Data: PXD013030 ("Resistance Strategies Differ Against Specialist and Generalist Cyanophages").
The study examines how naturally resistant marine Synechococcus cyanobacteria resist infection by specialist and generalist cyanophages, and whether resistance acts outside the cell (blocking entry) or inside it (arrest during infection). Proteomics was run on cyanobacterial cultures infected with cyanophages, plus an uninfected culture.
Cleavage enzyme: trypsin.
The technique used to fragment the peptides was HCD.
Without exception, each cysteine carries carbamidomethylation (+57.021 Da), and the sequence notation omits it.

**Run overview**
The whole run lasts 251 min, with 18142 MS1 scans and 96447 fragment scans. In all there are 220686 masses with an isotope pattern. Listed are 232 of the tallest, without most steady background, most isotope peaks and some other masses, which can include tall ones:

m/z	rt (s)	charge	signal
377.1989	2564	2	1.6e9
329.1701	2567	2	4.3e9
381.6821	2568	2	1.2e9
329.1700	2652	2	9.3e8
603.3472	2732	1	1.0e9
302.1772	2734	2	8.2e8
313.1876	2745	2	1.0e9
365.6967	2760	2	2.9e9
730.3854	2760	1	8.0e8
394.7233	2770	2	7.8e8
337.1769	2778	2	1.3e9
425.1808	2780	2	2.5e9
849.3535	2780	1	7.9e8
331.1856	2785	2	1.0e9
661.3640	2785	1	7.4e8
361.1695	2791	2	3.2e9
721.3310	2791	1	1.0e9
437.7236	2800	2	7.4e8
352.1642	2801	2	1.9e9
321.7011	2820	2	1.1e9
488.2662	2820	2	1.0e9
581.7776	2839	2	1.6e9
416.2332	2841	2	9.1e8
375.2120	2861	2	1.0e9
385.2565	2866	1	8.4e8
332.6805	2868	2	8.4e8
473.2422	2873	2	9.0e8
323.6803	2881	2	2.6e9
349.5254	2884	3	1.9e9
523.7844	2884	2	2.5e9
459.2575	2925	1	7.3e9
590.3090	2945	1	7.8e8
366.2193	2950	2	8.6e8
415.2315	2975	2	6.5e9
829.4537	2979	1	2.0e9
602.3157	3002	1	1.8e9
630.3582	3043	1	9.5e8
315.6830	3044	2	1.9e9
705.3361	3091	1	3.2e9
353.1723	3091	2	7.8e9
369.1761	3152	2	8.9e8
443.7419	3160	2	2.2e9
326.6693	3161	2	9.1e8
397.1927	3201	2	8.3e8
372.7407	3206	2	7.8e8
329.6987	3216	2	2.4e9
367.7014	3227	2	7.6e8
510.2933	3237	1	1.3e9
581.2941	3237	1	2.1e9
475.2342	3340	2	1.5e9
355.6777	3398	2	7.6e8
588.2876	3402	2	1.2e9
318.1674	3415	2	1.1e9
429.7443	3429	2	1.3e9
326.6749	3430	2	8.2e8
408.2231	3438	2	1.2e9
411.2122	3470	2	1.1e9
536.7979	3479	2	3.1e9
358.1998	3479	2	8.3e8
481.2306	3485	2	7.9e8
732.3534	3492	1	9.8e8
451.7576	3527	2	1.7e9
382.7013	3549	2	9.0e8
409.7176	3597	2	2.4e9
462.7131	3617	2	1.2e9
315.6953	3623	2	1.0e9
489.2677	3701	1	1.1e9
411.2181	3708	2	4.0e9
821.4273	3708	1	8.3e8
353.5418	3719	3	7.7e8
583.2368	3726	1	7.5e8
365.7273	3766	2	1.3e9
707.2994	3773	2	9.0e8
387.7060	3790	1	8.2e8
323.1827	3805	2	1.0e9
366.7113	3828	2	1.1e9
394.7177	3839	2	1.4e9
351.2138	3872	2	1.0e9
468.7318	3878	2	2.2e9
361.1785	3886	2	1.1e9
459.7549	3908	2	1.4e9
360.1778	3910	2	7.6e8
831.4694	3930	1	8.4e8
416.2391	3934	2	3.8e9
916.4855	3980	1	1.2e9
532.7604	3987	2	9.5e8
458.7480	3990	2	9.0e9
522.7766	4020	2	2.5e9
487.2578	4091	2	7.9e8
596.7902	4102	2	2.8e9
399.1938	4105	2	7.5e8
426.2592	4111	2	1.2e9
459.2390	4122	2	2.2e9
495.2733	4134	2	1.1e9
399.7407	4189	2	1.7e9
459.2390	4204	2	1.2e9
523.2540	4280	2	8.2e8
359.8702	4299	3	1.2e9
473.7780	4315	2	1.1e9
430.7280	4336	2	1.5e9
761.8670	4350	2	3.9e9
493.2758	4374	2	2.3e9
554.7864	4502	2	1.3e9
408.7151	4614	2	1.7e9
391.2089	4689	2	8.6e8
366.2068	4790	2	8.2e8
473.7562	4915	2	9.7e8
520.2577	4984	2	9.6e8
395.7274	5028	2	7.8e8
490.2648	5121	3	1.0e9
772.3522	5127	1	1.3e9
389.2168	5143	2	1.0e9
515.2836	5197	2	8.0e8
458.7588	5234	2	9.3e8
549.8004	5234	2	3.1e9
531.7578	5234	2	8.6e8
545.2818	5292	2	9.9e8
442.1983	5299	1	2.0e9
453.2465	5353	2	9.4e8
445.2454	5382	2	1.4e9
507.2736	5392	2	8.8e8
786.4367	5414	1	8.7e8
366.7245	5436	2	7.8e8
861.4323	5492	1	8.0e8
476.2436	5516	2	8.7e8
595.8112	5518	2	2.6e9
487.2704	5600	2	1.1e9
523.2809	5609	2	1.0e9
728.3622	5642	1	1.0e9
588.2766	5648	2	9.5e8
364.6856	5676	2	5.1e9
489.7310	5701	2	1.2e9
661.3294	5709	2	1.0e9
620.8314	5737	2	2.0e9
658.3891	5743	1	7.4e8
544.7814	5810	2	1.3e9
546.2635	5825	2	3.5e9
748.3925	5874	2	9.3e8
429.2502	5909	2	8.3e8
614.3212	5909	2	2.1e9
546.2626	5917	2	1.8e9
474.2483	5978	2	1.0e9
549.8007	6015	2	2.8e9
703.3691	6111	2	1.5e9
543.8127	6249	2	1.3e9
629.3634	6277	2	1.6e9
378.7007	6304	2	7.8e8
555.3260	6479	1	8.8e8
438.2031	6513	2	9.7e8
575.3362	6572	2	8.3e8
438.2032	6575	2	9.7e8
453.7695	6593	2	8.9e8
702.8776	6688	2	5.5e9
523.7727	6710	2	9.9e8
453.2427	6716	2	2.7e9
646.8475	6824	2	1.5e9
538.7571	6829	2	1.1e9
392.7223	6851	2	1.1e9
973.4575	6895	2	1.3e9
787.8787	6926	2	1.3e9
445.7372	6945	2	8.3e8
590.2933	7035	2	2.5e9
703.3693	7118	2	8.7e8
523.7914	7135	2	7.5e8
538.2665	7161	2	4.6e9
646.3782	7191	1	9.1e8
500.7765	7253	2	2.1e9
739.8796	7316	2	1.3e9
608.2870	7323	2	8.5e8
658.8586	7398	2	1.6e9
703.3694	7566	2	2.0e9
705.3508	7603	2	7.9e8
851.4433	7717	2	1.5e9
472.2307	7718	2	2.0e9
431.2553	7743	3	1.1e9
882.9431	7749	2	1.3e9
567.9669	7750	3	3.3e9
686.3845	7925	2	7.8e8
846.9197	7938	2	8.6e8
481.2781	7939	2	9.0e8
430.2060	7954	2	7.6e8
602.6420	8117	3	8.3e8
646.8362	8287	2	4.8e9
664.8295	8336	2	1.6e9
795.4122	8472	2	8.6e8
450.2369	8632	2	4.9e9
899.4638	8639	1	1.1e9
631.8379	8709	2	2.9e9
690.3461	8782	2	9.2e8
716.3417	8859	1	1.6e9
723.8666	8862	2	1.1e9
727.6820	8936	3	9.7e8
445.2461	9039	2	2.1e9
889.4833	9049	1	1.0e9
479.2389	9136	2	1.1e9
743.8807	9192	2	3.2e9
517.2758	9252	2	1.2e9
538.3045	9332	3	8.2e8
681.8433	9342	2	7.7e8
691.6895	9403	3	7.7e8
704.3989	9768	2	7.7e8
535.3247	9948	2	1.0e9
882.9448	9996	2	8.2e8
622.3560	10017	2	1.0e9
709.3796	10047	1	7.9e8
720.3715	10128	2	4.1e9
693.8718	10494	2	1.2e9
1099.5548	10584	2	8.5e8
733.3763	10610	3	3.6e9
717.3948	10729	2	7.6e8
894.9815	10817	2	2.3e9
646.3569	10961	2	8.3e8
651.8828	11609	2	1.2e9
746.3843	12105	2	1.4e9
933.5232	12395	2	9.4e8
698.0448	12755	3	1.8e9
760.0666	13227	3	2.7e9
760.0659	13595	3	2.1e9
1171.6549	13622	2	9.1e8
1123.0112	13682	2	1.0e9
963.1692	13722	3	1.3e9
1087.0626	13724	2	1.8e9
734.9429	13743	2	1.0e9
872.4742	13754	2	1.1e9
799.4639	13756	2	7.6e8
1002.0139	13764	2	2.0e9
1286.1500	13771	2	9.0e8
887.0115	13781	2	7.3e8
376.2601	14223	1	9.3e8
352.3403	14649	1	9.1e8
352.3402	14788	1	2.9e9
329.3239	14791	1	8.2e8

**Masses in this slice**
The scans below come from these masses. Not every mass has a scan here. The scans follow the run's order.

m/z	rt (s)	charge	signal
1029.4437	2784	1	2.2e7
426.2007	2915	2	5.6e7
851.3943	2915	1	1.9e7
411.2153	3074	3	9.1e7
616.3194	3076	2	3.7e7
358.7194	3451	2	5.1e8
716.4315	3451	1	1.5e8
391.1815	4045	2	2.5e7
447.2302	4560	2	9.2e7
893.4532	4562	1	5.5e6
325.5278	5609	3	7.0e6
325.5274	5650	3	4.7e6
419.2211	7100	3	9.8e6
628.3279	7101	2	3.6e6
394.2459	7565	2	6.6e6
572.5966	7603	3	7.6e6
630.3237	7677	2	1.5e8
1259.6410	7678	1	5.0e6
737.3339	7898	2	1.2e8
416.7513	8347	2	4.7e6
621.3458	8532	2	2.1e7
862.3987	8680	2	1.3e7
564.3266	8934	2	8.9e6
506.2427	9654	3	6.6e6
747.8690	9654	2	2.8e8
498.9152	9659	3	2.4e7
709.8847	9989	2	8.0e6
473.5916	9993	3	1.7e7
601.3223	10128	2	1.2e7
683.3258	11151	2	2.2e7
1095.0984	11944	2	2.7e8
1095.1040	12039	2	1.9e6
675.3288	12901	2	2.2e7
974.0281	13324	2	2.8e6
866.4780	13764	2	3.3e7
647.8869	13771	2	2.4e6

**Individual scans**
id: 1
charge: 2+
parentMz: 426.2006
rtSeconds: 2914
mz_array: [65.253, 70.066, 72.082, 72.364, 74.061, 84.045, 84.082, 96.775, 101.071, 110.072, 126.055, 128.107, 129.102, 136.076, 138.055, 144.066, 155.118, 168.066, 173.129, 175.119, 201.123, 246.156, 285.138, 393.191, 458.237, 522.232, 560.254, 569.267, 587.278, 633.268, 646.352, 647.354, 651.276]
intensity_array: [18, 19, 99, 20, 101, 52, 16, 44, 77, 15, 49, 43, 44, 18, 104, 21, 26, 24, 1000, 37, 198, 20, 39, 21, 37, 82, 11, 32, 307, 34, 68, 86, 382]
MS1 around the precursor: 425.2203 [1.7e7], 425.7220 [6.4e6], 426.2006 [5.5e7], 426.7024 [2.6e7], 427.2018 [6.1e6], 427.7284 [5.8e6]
Labelled peaks:
72.082  imm(V)
74.061  a1
84.045  imm(E-H2O)
173.129  a2
175.119  y1
201.123  b2
246.156  y2
393.191  y3
458.237  y4-CH4SO
522.232  y4
587.278  y5-CH4SO
633.268  y5-H2O
651.276  y5
Peptide call: TVEEM[Oxidation]AR
Confidence: 99%

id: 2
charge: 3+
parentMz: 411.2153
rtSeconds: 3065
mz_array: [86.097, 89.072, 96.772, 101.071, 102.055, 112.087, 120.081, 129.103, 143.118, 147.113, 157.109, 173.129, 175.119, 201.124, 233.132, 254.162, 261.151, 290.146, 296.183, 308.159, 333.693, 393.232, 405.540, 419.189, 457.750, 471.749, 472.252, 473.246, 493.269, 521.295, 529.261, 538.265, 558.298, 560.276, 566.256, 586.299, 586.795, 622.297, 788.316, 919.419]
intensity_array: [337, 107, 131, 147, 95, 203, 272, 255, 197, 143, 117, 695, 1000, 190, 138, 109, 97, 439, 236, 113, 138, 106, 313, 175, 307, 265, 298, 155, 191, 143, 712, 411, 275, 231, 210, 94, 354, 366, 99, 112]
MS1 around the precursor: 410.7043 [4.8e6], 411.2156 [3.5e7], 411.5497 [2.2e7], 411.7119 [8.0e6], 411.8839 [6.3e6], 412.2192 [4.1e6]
Labelled peaks:
101.071  imm(Q)
102.055  imm(E)
112.087  imm(R-NH3)
120.081  imm(F)
157.109  b2²⁺
175.119  y1
254.162  RP internal
261.151  b4-NH3²⁺
290.146  y2
296.183  b2-NH3
333.693  b5²⁺
393.232  b3-NH3
405.540  precursor-NH3³⁺
419.189  y3
471.749  b7²⁺
472.252  b7²⁺+i
521.295  b4-NH3
529.261  b8²⁺
538.265  y8²⁺
566.256  y4
919.419  y7
Peptide call: RRPQQFEDR
Confidence: 99%

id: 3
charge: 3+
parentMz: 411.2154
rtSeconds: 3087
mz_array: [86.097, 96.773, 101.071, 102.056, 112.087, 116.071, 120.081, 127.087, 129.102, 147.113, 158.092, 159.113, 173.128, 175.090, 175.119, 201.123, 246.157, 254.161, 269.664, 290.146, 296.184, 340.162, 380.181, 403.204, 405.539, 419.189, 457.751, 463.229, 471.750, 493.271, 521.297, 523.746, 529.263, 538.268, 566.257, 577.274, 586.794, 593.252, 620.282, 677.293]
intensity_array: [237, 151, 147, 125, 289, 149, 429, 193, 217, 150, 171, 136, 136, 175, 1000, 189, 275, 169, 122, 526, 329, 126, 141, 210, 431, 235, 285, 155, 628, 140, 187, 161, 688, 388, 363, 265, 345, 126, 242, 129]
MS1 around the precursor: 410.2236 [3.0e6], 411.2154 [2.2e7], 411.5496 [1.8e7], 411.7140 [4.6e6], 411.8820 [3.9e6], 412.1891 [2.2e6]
The same precursor as scan 2 and at about the same time. Recurring here: scan 2's b7²⁺, b8²⁺, y1, y2, y3, y4 and y8²⁺.
Labelled peaks:
101.071  imm(Q)
102.056  imm(E)
112.087  imm(R-NH3)
120.081  imm(F)
158.092  y1-NH3
175.119  y1
254.161  RP internal
269.664  b4²⁺
290.146  y2
296.184  b2-NH3
405.539  precursor-NH3³⁺
419.189  y3
471.750  b7²⁺
521.297  b4-NH3
529.263  b8²⁺
538.268  y8²⁺
566.257  y4
677.293  y5-NH3
Peptide call: RRPQQFEDR
Confidence: 99%

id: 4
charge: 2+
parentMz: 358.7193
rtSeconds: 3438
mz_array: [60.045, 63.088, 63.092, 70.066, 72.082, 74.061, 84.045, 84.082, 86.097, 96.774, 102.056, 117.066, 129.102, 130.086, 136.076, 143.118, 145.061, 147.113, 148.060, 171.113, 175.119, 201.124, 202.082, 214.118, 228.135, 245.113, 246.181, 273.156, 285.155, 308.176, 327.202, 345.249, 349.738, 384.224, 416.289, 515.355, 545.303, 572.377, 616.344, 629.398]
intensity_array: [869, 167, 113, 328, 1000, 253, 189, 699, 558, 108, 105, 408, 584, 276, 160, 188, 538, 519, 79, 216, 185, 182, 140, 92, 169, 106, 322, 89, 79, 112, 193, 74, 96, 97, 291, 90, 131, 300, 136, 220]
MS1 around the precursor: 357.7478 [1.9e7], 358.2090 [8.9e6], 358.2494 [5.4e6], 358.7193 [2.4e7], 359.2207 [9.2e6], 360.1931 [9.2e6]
Labelled peaks:
60.045  a1
72.082  imm(V)
84.082  imm(K-NH3)
117.066  a2
129.102  y1-H2O
130.086  y1-NH3
143.118  VA-CO internal
145.061  b2
147.113  y1
171.113  VA internal
202.082  b3
214.118  GGV internal
228.135  GVA internal
246.181  y2
285.155  GGVA internal
327.202  GVAV internal
345.249  y3
416.289  y4
515.355  y5
572.377  y6
629.398  y7
Peptide call: SGGVAVVK
Confidence: 99%

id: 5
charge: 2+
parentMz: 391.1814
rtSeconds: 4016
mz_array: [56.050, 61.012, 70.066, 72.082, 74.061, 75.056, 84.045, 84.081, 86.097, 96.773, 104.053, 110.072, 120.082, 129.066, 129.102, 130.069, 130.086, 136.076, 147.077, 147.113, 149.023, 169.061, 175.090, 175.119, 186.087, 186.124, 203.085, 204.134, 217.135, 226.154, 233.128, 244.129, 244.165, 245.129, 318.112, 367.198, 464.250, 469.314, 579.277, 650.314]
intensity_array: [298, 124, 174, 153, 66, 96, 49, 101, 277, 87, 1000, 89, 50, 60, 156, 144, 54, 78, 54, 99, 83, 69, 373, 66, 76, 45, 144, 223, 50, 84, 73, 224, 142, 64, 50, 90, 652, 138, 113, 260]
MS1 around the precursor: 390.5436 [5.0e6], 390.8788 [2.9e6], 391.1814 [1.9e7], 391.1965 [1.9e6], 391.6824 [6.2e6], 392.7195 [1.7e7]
Labelled peaks:
70.066  imm(P)
84.081  imm(K-NH3)
104.053  imm(M)
129.102  y1-H2O
130.086  y1-NH3
136.076  imm(Y)
147.113  y1
175.090  a2
186.124  y2-H2O
203.085  b2
204.134  y2
318.112  b3
367.198  y3
464.250  y4
579.277  y5
650.314  y6
Peptide call: MADPYGK
Confidence: 99%

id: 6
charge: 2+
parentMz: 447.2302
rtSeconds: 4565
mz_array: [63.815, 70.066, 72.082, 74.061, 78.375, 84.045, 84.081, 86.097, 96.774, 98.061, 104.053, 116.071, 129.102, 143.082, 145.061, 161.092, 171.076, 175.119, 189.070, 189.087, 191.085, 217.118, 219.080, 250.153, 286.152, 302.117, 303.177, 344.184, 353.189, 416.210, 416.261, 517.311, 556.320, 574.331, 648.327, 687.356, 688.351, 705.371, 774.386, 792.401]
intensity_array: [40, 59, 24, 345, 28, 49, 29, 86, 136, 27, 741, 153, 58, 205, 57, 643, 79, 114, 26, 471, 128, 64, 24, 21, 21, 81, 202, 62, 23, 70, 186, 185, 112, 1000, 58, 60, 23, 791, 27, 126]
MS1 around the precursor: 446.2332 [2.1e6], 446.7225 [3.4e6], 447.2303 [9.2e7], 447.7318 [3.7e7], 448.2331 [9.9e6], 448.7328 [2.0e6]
Labelled peaks:
74.061  a1
86.097  imm(L/I)
104.053  imm(M)
161.092  a2
171.076  b2-H2O
175.119  y1
189.070  MG internal
189.087  b2
191.085  SM-CO internal
219.080  SM internal
250.153  y5-H2O²⁺
286.152  y3-NH3
302.117  b3-H2O
303.177  y3
344.184  y7-H2O²⁺
353.189  y7²⁺
416.261  y4
517.311  y5
556.320  y6-H2O
574.331  y6
687.356  y7-H2O
688.351  y7-NH3
705.371  y7
774.386  y8-H2O
792.401  y8
Peptide call: TSMGTLGAR
Confidence: 99%

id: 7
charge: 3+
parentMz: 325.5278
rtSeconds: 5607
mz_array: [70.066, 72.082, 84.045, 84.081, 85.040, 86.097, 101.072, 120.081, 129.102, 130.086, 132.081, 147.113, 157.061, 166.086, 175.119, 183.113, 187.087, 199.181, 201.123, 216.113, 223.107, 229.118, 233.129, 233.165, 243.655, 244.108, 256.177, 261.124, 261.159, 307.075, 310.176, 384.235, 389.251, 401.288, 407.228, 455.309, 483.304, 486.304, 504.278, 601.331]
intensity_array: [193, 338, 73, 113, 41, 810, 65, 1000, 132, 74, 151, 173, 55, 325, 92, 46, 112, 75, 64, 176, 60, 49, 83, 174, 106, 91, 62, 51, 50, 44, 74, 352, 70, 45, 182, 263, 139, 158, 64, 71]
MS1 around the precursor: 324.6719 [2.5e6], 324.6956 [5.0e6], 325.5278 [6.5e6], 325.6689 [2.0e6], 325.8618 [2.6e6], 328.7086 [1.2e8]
Labelled peaks:
70.066  imm(P)
84.081  imm(K-NH3)
86.097  imm(L/I)
120.081  imm(F)
129.102  y1-H2O
130.086  y1-NH3
147.113  y1
201.123  ID-CO internal
229.118  ID internal
233.165  a2
243.655  y4²⁺
261.159  b2
389.251  y3
486.304  y4
601.331  y5
Peptide call: FIIDPNKK
Confidence: 90%

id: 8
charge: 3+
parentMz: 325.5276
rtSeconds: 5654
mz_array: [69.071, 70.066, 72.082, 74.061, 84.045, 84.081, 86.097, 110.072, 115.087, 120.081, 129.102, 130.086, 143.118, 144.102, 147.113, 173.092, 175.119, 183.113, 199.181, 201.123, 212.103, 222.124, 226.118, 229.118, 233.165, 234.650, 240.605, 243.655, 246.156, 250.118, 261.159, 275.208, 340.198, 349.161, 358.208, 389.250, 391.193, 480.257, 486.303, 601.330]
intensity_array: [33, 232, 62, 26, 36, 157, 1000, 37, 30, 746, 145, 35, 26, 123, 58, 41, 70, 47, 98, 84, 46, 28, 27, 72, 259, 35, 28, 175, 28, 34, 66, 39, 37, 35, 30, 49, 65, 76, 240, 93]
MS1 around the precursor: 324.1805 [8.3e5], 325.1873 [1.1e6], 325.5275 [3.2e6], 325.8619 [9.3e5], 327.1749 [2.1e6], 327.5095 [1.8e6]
Same precursor as scan 7. The peaks in common include scan 7's b2, y1, y3, y4, y4²⁺ and y5.
Labelled peaks:
70.066  imm(P)
74.061  y1²⁺
84.081  imm(K-NH3)
86.097  imm(L/I)
120.081  imm(F)
129.102  y1-H2O
130.086  y1-NH3
147.113  y1
201.123  ID-CO internal
212.103  PN internal
229.118  ID internal
233.165  a2
243.655  y4²⁺
261.159  b2
275.208  y2
340.198  PNK internal
389.250  y3
486.303  y4
601.330  y5
Peptide call: FIIDPNKK
Confidence: 99%

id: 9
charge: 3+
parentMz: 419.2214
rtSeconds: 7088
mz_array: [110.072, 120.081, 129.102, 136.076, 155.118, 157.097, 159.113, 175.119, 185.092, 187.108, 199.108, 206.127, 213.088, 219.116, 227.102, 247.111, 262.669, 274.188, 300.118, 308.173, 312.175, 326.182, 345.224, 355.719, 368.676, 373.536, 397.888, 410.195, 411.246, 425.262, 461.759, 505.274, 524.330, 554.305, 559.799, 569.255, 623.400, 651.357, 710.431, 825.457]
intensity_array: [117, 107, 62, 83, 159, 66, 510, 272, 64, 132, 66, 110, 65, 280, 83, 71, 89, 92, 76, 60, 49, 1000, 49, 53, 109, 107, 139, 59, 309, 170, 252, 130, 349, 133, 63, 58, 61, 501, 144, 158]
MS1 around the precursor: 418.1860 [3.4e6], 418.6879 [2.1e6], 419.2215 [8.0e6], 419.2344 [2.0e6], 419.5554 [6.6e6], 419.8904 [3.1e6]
Labelled peaks:
110.072  imm(H)
175.119  y1
206.127  y3²⁺
219.116  a2
247.111  b2
262.669  y4²⁺
274.188  y2
300.118  SPD internal
308.173  y8³⁺
355.719  y6²⁺
397.888  precursor-CH4SO³⁺
411.246  y3
461.759  y8²⁺
505.274  y9²⁺
524.330  y4
569.255  b6-CH4SO
623.400  y5
710.431  y6
825.457  y7
Peptide call: M[Oxidation]VSPDSVLHVR
Confidence: 99%

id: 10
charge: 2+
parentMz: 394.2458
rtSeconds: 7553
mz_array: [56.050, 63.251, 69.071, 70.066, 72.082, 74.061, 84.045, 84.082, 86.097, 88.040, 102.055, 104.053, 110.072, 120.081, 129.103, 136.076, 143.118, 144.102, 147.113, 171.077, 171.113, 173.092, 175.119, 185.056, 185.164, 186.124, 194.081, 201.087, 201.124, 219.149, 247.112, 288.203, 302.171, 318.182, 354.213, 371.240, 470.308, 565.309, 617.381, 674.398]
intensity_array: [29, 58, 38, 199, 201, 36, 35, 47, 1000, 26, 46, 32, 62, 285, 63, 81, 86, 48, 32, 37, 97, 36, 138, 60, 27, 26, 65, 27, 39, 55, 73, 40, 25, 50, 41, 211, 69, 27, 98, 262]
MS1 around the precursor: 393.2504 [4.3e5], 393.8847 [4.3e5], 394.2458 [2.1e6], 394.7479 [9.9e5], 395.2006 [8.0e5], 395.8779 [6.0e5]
Labelled peaks:
70.066  imm(P)
72.082  imm(V)
86.097  imm(L/I)
120.081  imm(F)
143.118  a2
171.113  b2
175.119  y1
318.182  b3
354.213  y3-NH3
371.240  y3
470.308  y4
617.381  y5
674.398  y6
Peptide call: IGFVPVR
Confidence: 50%
Alternatives: LGFVPVR 50%
The I/L forms fit the peaks equally well.

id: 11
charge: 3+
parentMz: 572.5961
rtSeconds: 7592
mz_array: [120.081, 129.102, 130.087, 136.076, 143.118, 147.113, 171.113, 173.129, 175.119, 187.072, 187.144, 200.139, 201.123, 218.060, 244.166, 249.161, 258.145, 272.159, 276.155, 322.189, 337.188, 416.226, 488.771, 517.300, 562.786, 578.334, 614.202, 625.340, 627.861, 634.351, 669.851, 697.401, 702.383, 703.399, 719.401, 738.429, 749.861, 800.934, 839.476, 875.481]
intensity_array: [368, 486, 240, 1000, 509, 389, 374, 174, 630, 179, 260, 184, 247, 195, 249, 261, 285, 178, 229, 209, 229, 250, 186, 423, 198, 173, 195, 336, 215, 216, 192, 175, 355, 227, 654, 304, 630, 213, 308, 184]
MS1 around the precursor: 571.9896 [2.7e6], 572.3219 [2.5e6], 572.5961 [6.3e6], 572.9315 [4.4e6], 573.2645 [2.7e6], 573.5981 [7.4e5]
Labelled peaks:
129.102  y1-H2O
130.087  y1-NH3
147.113  y1
218.060  b2
258.145  y2-H2O
276.155  y2
517.300  y5
562.786  y12²⁺
669.851  y14²⁺
703.399  y7
749.861  y15²⁺
Peptide call: GCCTIIGGGDSVAAVEK plus a sodium ion in place of a proton (+21.982 Da), site not determined
Confidence: 40%

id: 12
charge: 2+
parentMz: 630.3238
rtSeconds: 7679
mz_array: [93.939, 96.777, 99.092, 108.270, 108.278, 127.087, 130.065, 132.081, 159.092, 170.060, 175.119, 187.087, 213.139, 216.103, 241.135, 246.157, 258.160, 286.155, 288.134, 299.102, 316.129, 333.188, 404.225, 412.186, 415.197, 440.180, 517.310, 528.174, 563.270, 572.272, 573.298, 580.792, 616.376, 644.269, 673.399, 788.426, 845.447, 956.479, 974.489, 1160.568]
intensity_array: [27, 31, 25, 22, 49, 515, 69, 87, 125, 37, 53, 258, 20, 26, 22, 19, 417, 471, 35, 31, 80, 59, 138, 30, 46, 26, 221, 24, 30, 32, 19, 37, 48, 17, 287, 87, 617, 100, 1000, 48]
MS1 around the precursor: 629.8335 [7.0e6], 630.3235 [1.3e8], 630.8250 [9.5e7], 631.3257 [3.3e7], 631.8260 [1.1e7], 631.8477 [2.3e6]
Labelled peaks:
159.092  imm(W)
175.119  y1
246.157  y2
258.160  a2
286.155  b2
288.134  WE-CO internal
316.129  WE internal
333.188  y3
404.225  y4
415.197  b3
517.310  y5
572.272  y11-NH3²⁺
580.792  y11²⁺
616.376  y6
644.269  b6
673.399  y7
788.426  y8
845.447  y9
956.479  y10-H2O
974.489  y10
1160.568  y11
Peptide call: VWEGDGVIASAR
Confidence: 99%

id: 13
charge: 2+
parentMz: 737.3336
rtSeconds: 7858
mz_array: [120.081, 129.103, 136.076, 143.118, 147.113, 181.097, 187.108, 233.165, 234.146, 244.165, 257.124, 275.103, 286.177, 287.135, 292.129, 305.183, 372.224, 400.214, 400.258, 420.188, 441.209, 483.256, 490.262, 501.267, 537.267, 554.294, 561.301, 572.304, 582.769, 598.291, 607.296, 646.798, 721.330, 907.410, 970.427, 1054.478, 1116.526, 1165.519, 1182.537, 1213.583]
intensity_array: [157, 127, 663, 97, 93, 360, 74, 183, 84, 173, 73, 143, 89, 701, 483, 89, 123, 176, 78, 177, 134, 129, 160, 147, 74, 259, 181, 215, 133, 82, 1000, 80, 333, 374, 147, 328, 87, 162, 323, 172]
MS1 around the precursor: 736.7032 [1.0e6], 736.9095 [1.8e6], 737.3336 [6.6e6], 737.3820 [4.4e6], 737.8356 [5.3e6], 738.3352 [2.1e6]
Labelled peaks:
120.081  imm(F)
129.103  y1-H2O
136.076  imm(Y)
147.113  y1
234.146  y2
257.124  QQ internal
275.103  b2-NH3
287.135  QAS internal
292.129  b2
305.183  y3
420.188  b3
490.262  y5
561.301  y6
582.769  y10-H2O²⁺
646.798  y11-H2O²⁺
721.330  y7
907.410  y8
1054.478  y9
1165.519  y10-NH3
1182.537  y10
Peptide call: YQQFWCAGQASK
Confidence: 99%

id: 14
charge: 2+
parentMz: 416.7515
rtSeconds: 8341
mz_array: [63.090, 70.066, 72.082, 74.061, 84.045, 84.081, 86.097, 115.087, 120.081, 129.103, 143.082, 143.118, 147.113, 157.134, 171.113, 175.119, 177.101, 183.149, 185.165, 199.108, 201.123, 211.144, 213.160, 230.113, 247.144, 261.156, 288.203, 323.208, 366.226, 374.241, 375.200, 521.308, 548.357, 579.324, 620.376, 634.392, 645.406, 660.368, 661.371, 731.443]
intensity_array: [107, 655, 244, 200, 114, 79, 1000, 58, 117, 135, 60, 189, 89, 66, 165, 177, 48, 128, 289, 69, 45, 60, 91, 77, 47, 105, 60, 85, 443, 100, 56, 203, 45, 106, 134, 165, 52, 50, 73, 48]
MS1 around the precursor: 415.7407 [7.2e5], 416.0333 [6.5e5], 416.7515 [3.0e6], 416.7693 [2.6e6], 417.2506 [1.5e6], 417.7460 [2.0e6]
Labelled peaks:
70.066  imm(P)
74.061  a1
84.081  imm(K-NH3)
86.097  imm(L/I)
120.081  imm(F)
129.103  y1-H2O
147.113  y1
171.113  a2
183.149  PL-CO internal
199.108  b2
211.144  PL internal
261.156  y4²⁺
366.226  y6²⁺
374.241  y3
375.200  LFN internal
521.308  y4
634.392  y5
731.443  y6
Peptide call: TPLFNIK
Confidence: 98%

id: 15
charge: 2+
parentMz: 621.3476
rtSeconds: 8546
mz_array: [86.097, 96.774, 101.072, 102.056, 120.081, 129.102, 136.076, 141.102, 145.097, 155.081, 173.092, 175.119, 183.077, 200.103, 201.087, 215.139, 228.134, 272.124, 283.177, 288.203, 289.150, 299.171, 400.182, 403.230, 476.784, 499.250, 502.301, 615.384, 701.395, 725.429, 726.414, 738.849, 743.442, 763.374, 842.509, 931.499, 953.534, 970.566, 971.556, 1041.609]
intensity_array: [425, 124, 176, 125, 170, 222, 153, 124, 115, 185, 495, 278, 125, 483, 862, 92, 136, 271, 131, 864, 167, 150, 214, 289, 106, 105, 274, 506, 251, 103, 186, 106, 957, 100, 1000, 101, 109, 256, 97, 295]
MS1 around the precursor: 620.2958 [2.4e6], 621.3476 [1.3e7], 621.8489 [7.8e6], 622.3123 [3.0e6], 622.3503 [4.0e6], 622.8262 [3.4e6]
Labelled peaks:
86.097  imm(L/I)
101.072  imm(Q)
102.056  imm(E)
173.092  a2
175.119  y1
183.077  b2-H2O
200.103  AQ internal
201.087  b2
228.134  QV internal
272.124  b3
288.203  y2
299.171  AQV internal
400.182  b4
403.230  y3
476.784  y8-H2O²⁺
499.250  b5
502.301  y4
615.384  y5
725.429  y6-H2O
726.414  y6-NH3
743.442  y6
842.509  y7
953.534  y8-NH3
970.566  y8
1041.609  y9
Peptide call: AEAQVQLVDLR
Confidence: 99%

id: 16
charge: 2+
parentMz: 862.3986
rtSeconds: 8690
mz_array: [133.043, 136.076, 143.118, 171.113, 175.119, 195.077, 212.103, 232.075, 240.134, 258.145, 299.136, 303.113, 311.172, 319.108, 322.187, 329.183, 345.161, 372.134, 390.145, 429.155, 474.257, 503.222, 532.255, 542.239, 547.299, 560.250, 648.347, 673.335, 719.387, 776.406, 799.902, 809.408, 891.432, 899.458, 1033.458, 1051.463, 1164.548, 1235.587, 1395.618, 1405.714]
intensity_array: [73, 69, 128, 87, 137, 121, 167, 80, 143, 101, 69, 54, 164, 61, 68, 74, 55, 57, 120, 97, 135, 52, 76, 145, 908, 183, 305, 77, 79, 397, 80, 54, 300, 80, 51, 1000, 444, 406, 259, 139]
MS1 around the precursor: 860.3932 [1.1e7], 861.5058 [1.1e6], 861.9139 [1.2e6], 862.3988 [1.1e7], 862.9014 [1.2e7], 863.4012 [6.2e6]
Labelled peaks:
133.043  imm(C(cam))
143.118  a2
171.113  b2
175.119  y1
232.075  AC internal
240.134  b3-H2O
258.145  b3
303.113  ACA internal
311.172  b4-H2O
319.108  SAC internal
322.187  y2
329.183  b4
345.161  CAI internal
390.145  SACA internal
532.255  a6
542.239  b6-H2O
547.299  y4
560.250  b6
648.347  y5
673.335  b7
719.387  y6
776.406  y7
891.432  y8
1033.458  y9-H2O
1051.463  y9
1164.548  y10
1235.587  y11
1395.618  y12
Peptide call: GISACAICDGATPQFR
Confidence: 99%

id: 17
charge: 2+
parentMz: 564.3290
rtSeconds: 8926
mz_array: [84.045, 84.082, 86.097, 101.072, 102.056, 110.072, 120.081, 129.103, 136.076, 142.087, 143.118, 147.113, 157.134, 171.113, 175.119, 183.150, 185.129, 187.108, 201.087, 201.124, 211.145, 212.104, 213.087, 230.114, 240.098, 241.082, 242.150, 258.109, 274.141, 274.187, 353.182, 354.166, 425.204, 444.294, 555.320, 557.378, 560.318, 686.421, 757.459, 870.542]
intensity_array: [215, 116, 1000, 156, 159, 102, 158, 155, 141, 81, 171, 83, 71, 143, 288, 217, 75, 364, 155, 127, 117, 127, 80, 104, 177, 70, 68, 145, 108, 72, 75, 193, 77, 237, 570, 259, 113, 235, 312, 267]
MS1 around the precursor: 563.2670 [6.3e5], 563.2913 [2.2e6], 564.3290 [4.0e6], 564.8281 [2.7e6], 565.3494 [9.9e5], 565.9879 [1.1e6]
Labelled peaks:
84.045  imm(E-H2O)
86.097  imm(L/I)
101.072  a1
102.056  imm(E)
143.118  LG-CO internal
157.134  LA-CO internal
171.113  LG internal
175.119  y1
185.129  LA internal
201.087  AE internal
230.114  a2
240.098  b2-H2O
241.082  b2-NH3
258.109  b2
274.187  y2
353.182  b3-H2O
354.166  b3-NH3
425.204  b4-NH3
444.294  y4
555.320  precursor-H2O²⁺
557.378  y5
686.421  y6
757.459  y7
870.542  y8
Peptide call: QELAELGIVR
Confidence: 99%

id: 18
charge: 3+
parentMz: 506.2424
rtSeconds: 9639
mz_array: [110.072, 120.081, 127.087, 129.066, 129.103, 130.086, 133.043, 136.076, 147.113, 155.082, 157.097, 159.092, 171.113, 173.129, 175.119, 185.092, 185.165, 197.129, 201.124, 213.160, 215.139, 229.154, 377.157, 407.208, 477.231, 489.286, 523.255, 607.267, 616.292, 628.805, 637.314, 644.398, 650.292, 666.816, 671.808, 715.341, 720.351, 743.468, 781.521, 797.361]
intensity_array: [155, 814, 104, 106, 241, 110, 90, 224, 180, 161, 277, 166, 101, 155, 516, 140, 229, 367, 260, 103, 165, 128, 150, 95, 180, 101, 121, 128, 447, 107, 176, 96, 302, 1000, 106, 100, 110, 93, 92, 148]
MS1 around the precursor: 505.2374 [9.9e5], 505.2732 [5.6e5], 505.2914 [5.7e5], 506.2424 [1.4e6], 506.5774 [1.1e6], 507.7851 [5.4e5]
Labelled peaks:
120.081  imm(F)
157.097  a2
175.119  y1
185.092  b2
407.208  y3
477.231  y13³⁺
607.267  b6
616.292  y11²⁺
650.292  y6
666.816  y12²⁺
715.341  y13²⁺
720.351  b7
797.361  y7
Peptide call: SPTGEIIFGGETMR, carrying a sodium ion in place of a proton (+21.982 Da) at an undetermined site
Confidence: 90%

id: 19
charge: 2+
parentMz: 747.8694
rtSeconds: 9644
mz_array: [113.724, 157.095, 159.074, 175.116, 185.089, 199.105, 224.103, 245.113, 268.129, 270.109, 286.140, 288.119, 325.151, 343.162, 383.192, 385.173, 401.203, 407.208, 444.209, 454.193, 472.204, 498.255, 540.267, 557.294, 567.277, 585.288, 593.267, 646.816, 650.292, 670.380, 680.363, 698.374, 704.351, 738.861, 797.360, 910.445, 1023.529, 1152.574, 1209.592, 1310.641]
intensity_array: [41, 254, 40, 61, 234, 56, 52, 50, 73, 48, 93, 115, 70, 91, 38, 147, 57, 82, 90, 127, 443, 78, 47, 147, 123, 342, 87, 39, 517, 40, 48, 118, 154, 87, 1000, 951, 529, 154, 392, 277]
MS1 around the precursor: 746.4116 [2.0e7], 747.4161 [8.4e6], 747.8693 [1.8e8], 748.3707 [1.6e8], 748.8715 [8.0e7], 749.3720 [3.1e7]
Compared with scan 18, the neutral mass is about 21.98 Da lighter. Recurring here: scan 18's b2, y1, y3, y6 and y7. Moved by the same mass, divided by the ion's charge: scan 18's b6 to 585.288, b7 to 698.374, y13²⁺ to 704.351.
Labelled peaks:
157.095  a2
175.116  y1
185.089  b2
268.129  b3-H2O
270.109  TGE-H2O internal
286.140  b3
288.119  TGE internal
325.151  b4-H2O
343.162  b4
385.173  PTGE internal
401.203  TGEI internal
407.208  y3
444.209  a5
454.193  b5-H2O
472.204  b5
498.255  PTGEI internal
557.294  a6
567.277  b6-H2O
585.288  b6
593.267  y5
646.816  y12-H2O²⁺
650.292  y6
670.380  a7
680.363  b7-H2O
698.374  b7
704.351  y13²⁺
738.861  precursor-H2O²⁺
797.360  y7
910.445  y8
1023.529  y9
1152.574  y10
1209.592  y11
1310.641  y12
Peptide call: SPTGEIIFGGETMR
Confidence: 99%

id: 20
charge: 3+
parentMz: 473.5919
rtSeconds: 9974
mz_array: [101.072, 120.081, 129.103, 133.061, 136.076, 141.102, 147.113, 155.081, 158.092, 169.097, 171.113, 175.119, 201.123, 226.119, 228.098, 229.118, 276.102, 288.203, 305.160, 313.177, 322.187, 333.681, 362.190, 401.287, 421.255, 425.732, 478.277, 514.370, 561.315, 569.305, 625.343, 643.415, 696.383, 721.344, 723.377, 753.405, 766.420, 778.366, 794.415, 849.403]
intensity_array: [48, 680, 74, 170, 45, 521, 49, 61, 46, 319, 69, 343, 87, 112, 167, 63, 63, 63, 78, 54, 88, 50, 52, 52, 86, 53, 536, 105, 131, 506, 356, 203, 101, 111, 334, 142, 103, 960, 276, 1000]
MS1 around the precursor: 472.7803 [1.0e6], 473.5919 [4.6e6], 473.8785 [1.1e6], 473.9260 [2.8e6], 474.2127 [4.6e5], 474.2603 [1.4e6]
Labelled peaks:
120.081  imm(F)
155.081  PG internal
158.092  y1-NH3
175.119  y1
201.123  SL internal
226.119  PGA internal
229.118  LD internal
305.160  y2-NH3
313.177  y5²⁺
322.187  y2
333.681  b6²⁺
362.190  b7²⁺
421.255  y3
425.732  y8²⁺
478.277  y4
569.305  b5
625.343  y5
696.383  y6
723.377  b7
753.405  y7
766.420  a8
794.415  b8
Peptide call: RPSLDPGAFGVFR
Confidence: 99%

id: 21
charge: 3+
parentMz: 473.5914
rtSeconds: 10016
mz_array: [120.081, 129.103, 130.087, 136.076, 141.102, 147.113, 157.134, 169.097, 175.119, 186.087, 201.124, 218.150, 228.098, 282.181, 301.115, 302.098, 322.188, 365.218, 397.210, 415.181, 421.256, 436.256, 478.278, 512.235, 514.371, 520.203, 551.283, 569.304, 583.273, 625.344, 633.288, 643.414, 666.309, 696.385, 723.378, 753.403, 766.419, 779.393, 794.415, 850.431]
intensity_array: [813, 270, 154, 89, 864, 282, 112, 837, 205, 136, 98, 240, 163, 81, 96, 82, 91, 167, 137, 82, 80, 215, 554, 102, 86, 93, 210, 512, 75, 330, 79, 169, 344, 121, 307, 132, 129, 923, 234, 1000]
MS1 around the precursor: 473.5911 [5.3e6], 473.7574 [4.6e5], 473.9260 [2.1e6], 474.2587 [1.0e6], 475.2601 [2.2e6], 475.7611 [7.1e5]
Same precursor as scan 20. The peaks in common include that scan's b8, y1, y2, y3, y4, y5, y6 and y7.
Labelled peaks:
120.081  imm(F)
175.119  y1
322.188  y2
421.256  y3
478.278  y4
569.304  b5
625.344  y5
696.385  y6
723.378  b7
753.403  y7
766.419  a8
794.415  b8
Peptide call: RPSLDPGAFGVFR
Confidence: 99%

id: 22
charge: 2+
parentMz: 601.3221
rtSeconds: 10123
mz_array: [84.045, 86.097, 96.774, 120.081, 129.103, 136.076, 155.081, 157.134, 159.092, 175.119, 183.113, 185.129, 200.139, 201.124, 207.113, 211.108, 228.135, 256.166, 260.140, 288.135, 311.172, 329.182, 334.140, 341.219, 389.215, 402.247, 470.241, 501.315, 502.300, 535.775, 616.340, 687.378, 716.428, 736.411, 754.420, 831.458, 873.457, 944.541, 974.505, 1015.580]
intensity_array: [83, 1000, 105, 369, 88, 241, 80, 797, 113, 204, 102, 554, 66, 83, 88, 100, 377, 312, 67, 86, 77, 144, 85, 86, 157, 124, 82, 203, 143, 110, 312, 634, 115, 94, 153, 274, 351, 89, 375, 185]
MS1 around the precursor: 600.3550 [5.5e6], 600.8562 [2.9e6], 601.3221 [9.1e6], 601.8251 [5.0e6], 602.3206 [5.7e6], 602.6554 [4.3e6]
Labelled peaks:
86.097  imm(L/I)
159.092  imm(W)
175.119  y1
200.139  a2
211.108  b2-NH3
228.135  b2
260.140  TW-CO internal
288.135  TW internal
311.172  b3-H2O
329.182  b3
402.247  y3
501.315  y4
535.775  y9-H2O²⁺
616.340  y5
687.378  y6
873.457  y7
974.505  y8
Peptide call: INTWADVLNR
Confidence: 50%
Alternatives: LNTWADVLNR 50%
The I/L forms fit the peaks equally well.

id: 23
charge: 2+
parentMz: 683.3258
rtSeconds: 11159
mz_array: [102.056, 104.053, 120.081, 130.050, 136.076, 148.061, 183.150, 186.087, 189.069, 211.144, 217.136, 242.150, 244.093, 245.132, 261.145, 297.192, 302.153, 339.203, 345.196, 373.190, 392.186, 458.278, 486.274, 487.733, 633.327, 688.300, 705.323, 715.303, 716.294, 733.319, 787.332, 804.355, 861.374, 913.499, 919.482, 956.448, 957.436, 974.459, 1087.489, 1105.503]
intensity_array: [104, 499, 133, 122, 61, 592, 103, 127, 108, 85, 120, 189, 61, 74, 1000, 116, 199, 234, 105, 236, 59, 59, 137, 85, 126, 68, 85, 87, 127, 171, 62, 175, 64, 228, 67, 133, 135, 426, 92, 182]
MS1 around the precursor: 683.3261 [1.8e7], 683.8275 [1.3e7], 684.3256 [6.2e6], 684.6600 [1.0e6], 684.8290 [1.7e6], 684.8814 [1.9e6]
Labelled peaks:
102.056  imm(E)
104.053  imm(M)
130.050  y1-H2O
148.061  y1
186.087  b2
189.069  GM internal
217.136  MI-CO internal
242.150  GIA internal
244.093  NE internal
245.132  MI internal
261.145  y2
302.153  LGM internal
373.190  ALGM internal
392.186  y3
633.327  y6
705.323  a7
715.303  b7-H2O
716.294  b7-NH3
733.319  b7
787.332  b8-NH3
804.355  b8
956.448  b10-H2O
957.436  b10-NH3
974.459  b10
1087.489  b11-H2O
1105.503  b11
Peptide call: ANETM[Oxidation]GIALGMIE
Confidence: 98%

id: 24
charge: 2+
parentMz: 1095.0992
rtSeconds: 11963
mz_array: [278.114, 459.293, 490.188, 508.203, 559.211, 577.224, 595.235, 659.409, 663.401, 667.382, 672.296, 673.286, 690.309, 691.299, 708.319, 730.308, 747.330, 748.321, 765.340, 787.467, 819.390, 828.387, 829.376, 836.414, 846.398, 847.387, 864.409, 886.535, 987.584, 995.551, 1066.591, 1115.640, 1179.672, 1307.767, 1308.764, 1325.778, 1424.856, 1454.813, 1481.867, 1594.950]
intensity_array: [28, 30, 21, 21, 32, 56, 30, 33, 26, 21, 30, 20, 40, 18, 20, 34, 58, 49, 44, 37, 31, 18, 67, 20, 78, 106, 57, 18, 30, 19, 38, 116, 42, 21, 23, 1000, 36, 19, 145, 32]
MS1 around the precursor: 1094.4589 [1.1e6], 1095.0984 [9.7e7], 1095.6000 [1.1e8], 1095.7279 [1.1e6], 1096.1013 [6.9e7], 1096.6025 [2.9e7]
Labelled peaks: nothing assigned
Peptide call: no reliable match

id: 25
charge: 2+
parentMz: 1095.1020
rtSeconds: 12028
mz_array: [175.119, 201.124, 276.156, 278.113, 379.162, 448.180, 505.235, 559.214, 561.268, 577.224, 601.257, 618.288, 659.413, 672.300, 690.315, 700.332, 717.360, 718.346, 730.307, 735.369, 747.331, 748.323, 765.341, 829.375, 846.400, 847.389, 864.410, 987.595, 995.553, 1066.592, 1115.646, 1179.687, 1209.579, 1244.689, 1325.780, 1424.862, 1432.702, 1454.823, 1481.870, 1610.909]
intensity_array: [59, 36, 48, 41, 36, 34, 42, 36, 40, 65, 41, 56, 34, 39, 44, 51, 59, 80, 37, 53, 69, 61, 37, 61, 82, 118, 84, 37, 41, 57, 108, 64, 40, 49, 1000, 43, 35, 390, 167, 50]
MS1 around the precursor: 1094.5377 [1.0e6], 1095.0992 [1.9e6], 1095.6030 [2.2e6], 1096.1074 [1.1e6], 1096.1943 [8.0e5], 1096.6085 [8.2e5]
Labelled peaks: nothing assigned
Peptide call: unidentified

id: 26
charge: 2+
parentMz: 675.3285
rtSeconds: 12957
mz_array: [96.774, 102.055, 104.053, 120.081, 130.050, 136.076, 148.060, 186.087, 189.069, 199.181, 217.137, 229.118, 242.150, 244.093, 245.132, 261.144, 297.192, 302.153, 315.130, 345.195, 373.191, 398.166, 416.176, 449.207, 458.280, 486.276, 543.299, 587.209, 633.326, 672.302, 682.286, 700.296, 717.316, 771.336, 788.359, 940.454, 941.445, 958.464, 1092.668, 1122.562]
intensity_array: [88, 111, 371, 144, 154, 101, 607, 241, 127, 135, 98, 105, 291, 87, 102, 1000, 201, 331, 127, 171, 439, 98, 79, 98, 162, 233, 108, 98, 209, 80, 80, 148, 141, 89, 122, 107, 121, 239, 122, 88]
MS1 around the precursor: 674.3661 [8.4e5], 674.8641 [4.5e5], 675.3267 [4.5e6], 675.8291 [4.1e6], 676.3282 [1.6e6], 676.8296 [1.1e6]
Compared with scan 23, this peptide measures about 15.99 Da lighter. Shared peaks include scan 23's b2, y1, y2 and y6. Moved by the same mass: scan 23's b7 to 717.316, b8 to 788.359, b10 to 958.464.
Labelled peaks:
102.055  imm(E)
104.053  imm(M)
130.050  y1-H2O
148.060  y1
186.087  b2
189.069  MG internal
217.137  MI-CO internal
242.150  GIA internal
244.093  NE internal
245.132  MI internal
261.144  y2
302.153  MGI internal
315.130  b3
373.191  MGIA internal
398.166  b4-H2O
416.176  b4
449.207  y4
587.209  b6-NH3
633.326  y6
700.296  b7-NH3
717.316  b7
771.336  b8-NH3
788.359  b8
940.454  b10-H2O
941.445  b10-NH3
958.464  b10
Peptide call: ANETMGIALGMIE
Confidence: 99%

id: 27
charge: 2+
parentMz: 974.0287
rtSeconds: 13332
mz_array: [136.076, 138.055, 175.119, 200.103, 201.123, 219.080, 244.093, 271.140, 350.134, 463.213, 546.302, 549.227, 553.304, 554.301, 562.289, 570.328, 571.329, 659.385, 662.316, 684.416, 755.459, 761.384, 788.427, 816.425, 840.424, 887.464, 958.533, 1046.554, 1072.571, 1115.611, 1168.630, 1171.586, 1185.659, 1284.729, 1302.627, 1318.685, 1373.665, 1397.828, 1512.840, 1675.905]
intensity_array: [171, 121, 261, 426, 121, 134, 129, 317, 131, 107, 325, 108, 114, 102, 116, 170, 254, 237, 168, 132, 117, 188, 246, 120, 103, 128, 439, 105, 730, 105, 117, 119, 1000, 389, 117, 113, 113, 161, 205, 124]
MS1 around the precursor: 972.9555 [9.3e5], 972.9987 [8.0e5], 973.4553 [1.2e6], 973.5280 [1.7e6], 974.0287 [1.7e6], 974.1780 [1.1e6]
Labelled peaks:
136.076  imm(Y)
175.119  y1
200.103  b2
201.123  SL internal
271.140  b3
350.134  AYD internal
546.302  y6
549.227  b5
659.385  y7
662.316  b6
761.384  b7
788.427  y8
958.533  y10
1072.571  y11
1168.630  y12-NH3
1185.659  y12
1284.729  y13
1512.840  y15
1675.905  y16
Peptide call: AQAYDLVLNGLELGGGSLR via the M+1 peak
Confidence: 70%
Alternatives: AQAYDIVLNGLEIGGGSLR via the M+1 peak 30%
The I/L forms fit the peaks equally well.

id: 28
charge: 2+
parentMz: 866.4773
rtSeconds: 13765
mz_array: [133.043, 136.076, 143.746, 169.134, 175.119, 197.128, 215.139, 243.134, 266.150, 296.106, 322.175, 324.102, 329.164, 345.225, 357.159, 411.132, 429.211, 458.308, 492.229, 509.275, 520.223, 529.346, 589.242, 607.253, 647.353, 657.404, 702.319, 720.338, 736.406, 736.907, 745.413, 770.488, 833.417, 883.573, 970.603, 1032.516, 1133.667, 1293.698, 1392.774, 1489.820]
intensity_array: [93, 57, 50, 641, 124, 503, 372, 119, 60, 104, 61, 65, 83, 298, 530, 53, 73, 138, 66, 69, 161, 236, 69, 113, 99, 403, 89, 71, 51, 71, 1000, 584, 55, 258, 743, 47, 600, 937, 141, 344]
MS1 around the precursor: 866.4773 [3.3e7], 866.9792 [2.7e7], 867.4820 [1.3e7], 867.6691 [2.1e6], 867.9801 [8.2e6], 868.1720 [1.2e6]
Labelled peaks:
133.043  imm(C(cam))
136.076  imm(Y)
169.134  PV-CO internal
175.119  y1
197.128  PV internal
215.139  a2
243.134  b2
296.106  CY-CO internal
322.175  b3-H2O
324.102  CY internal
345.225  y3
357.159  PVC internal
411.132  CYS internal
458.308  y4
520.223  PVCY internal
529.346  y5
607.253  PVCYS internal
647.353  y11²⁺
657.404  y6
720.338  PVCYSI internal
736.406  y13-H2O²⁺
736.907  y13-NH3²⁺
745.413  y13²⁺
770.488  y7
883.573  y8
970.603  y9
1133.667  y10
1293.698  y11
1392.774  y12
1489.820  y13
Peptide call: EIPVCYSILQALGLR
Confidence: 99%

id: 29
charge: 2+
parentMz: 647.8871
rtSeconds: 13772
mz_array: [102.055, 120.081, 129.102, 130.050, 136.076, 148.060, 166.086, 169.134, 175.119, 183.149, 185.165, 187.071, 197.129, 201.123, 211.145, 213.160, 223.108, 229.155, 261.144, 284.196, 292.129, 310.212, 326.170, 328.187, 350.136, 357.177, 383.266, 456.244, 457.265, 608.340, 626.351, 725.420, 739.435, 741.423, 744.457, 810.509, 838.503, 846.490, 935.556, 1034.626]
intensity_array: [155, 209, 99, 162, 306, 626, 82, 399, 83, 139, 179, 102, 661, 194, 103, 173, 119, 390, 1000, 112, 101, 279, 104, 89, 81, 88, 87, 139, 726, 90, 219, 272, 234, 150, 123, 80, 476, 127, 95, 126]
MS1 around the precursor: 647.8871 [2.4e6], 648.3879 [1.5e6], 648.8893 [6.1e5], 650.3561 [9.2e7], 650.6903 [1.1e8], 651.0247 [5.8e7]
Labelled peaks:
102.055  imm(E)
130.050  y1-H2O
148.060  y1
169.134  VP-CO internal
185.165  LV-CO internal
197.129  VP internal
213.160  LV internal
261.144  y2
284.196  b3
310.212  LVP internal
328.187  DLV internal
357.177  QDL internal
383.266  b4
456.244  LVQD internal
457.265  y4
608.340  b6-H2O
626.351  b6
739.435  b7
810.509  a8
838.503  b8
935.556  b9
1034.626  b10
Peptide call: IGLVQDLVPVLE
Confidence: 99%

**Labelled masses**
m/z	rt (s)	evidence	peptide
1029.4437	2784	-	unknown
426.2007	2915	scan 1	TVEEM[Oxidation]AR
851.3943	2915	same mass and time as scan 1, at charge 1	TVEEM[Oxidation]AR
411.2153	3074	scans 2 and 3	RRPQQFEDR
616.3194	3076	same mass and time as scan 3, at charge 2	RRPQQFEDR
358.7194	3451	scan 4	SGGVAVVK
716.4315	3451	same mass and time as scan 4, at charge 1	SGGVAVVK
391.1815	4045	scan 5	MADPYGK
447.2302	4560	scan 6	TSMGTLGAR
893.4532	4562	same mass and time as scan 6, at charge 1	TSMGTLGAR
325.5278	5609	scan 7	FIIDPNKK
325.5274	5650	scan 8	FIIDPNKK
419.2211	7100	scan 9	M[Oxidation]VSPDSVLHVR
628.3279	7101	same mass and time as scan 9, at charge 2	M[Oxidation]VSPDSVLHVR
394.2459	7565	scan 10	IGFVPVR (I or L uncertain)
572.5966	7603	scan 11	GCCTIIGGGDSVAAVEK + a sodium ion in place of a proton (+21.982 Da) (site open) (only a guess)
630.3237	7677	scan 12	VWEGDGVIASAR
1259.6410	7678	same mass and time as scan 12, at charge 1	VWEGDGVIASAR
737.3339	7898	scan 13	YQQFWCAGQASK
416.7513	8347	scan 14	TPLFNIK
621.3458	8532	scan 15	AEAQVQLVDLR
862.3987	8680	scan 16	GISACAICDGATPQFR
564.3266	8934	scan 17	QELAELGIVR
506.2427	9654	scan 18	SPTGEIIFGGETMR, carrying a sodium ion in place of a proton (+21.982 Da) at an undetermined site
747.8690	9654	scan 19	SPTGEIIFGGETMR
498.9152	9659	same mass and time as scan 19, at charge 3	SPTGEIIFGGETMR
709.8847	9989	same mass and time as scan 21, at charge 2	RPSLDPGAFGVFR
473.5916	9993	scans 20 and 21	RPSLDPGAFGVFR
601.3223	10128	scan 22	INTWADVLNR (I or L uncertain)
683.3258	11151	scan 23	ANETM[Oxidation]GIALGMIE
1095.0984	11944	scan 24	unknown
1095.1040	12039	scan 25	unknown
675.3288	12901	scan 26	ANETMGIALGMIE
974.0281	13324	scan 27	AQAYDLVLNGLELGGGSLR via the M+1 peak (I or L uncertain)
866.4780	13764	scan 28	EIPVCYSILQALGLR
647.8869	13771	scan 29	IGLVQDLVPVLE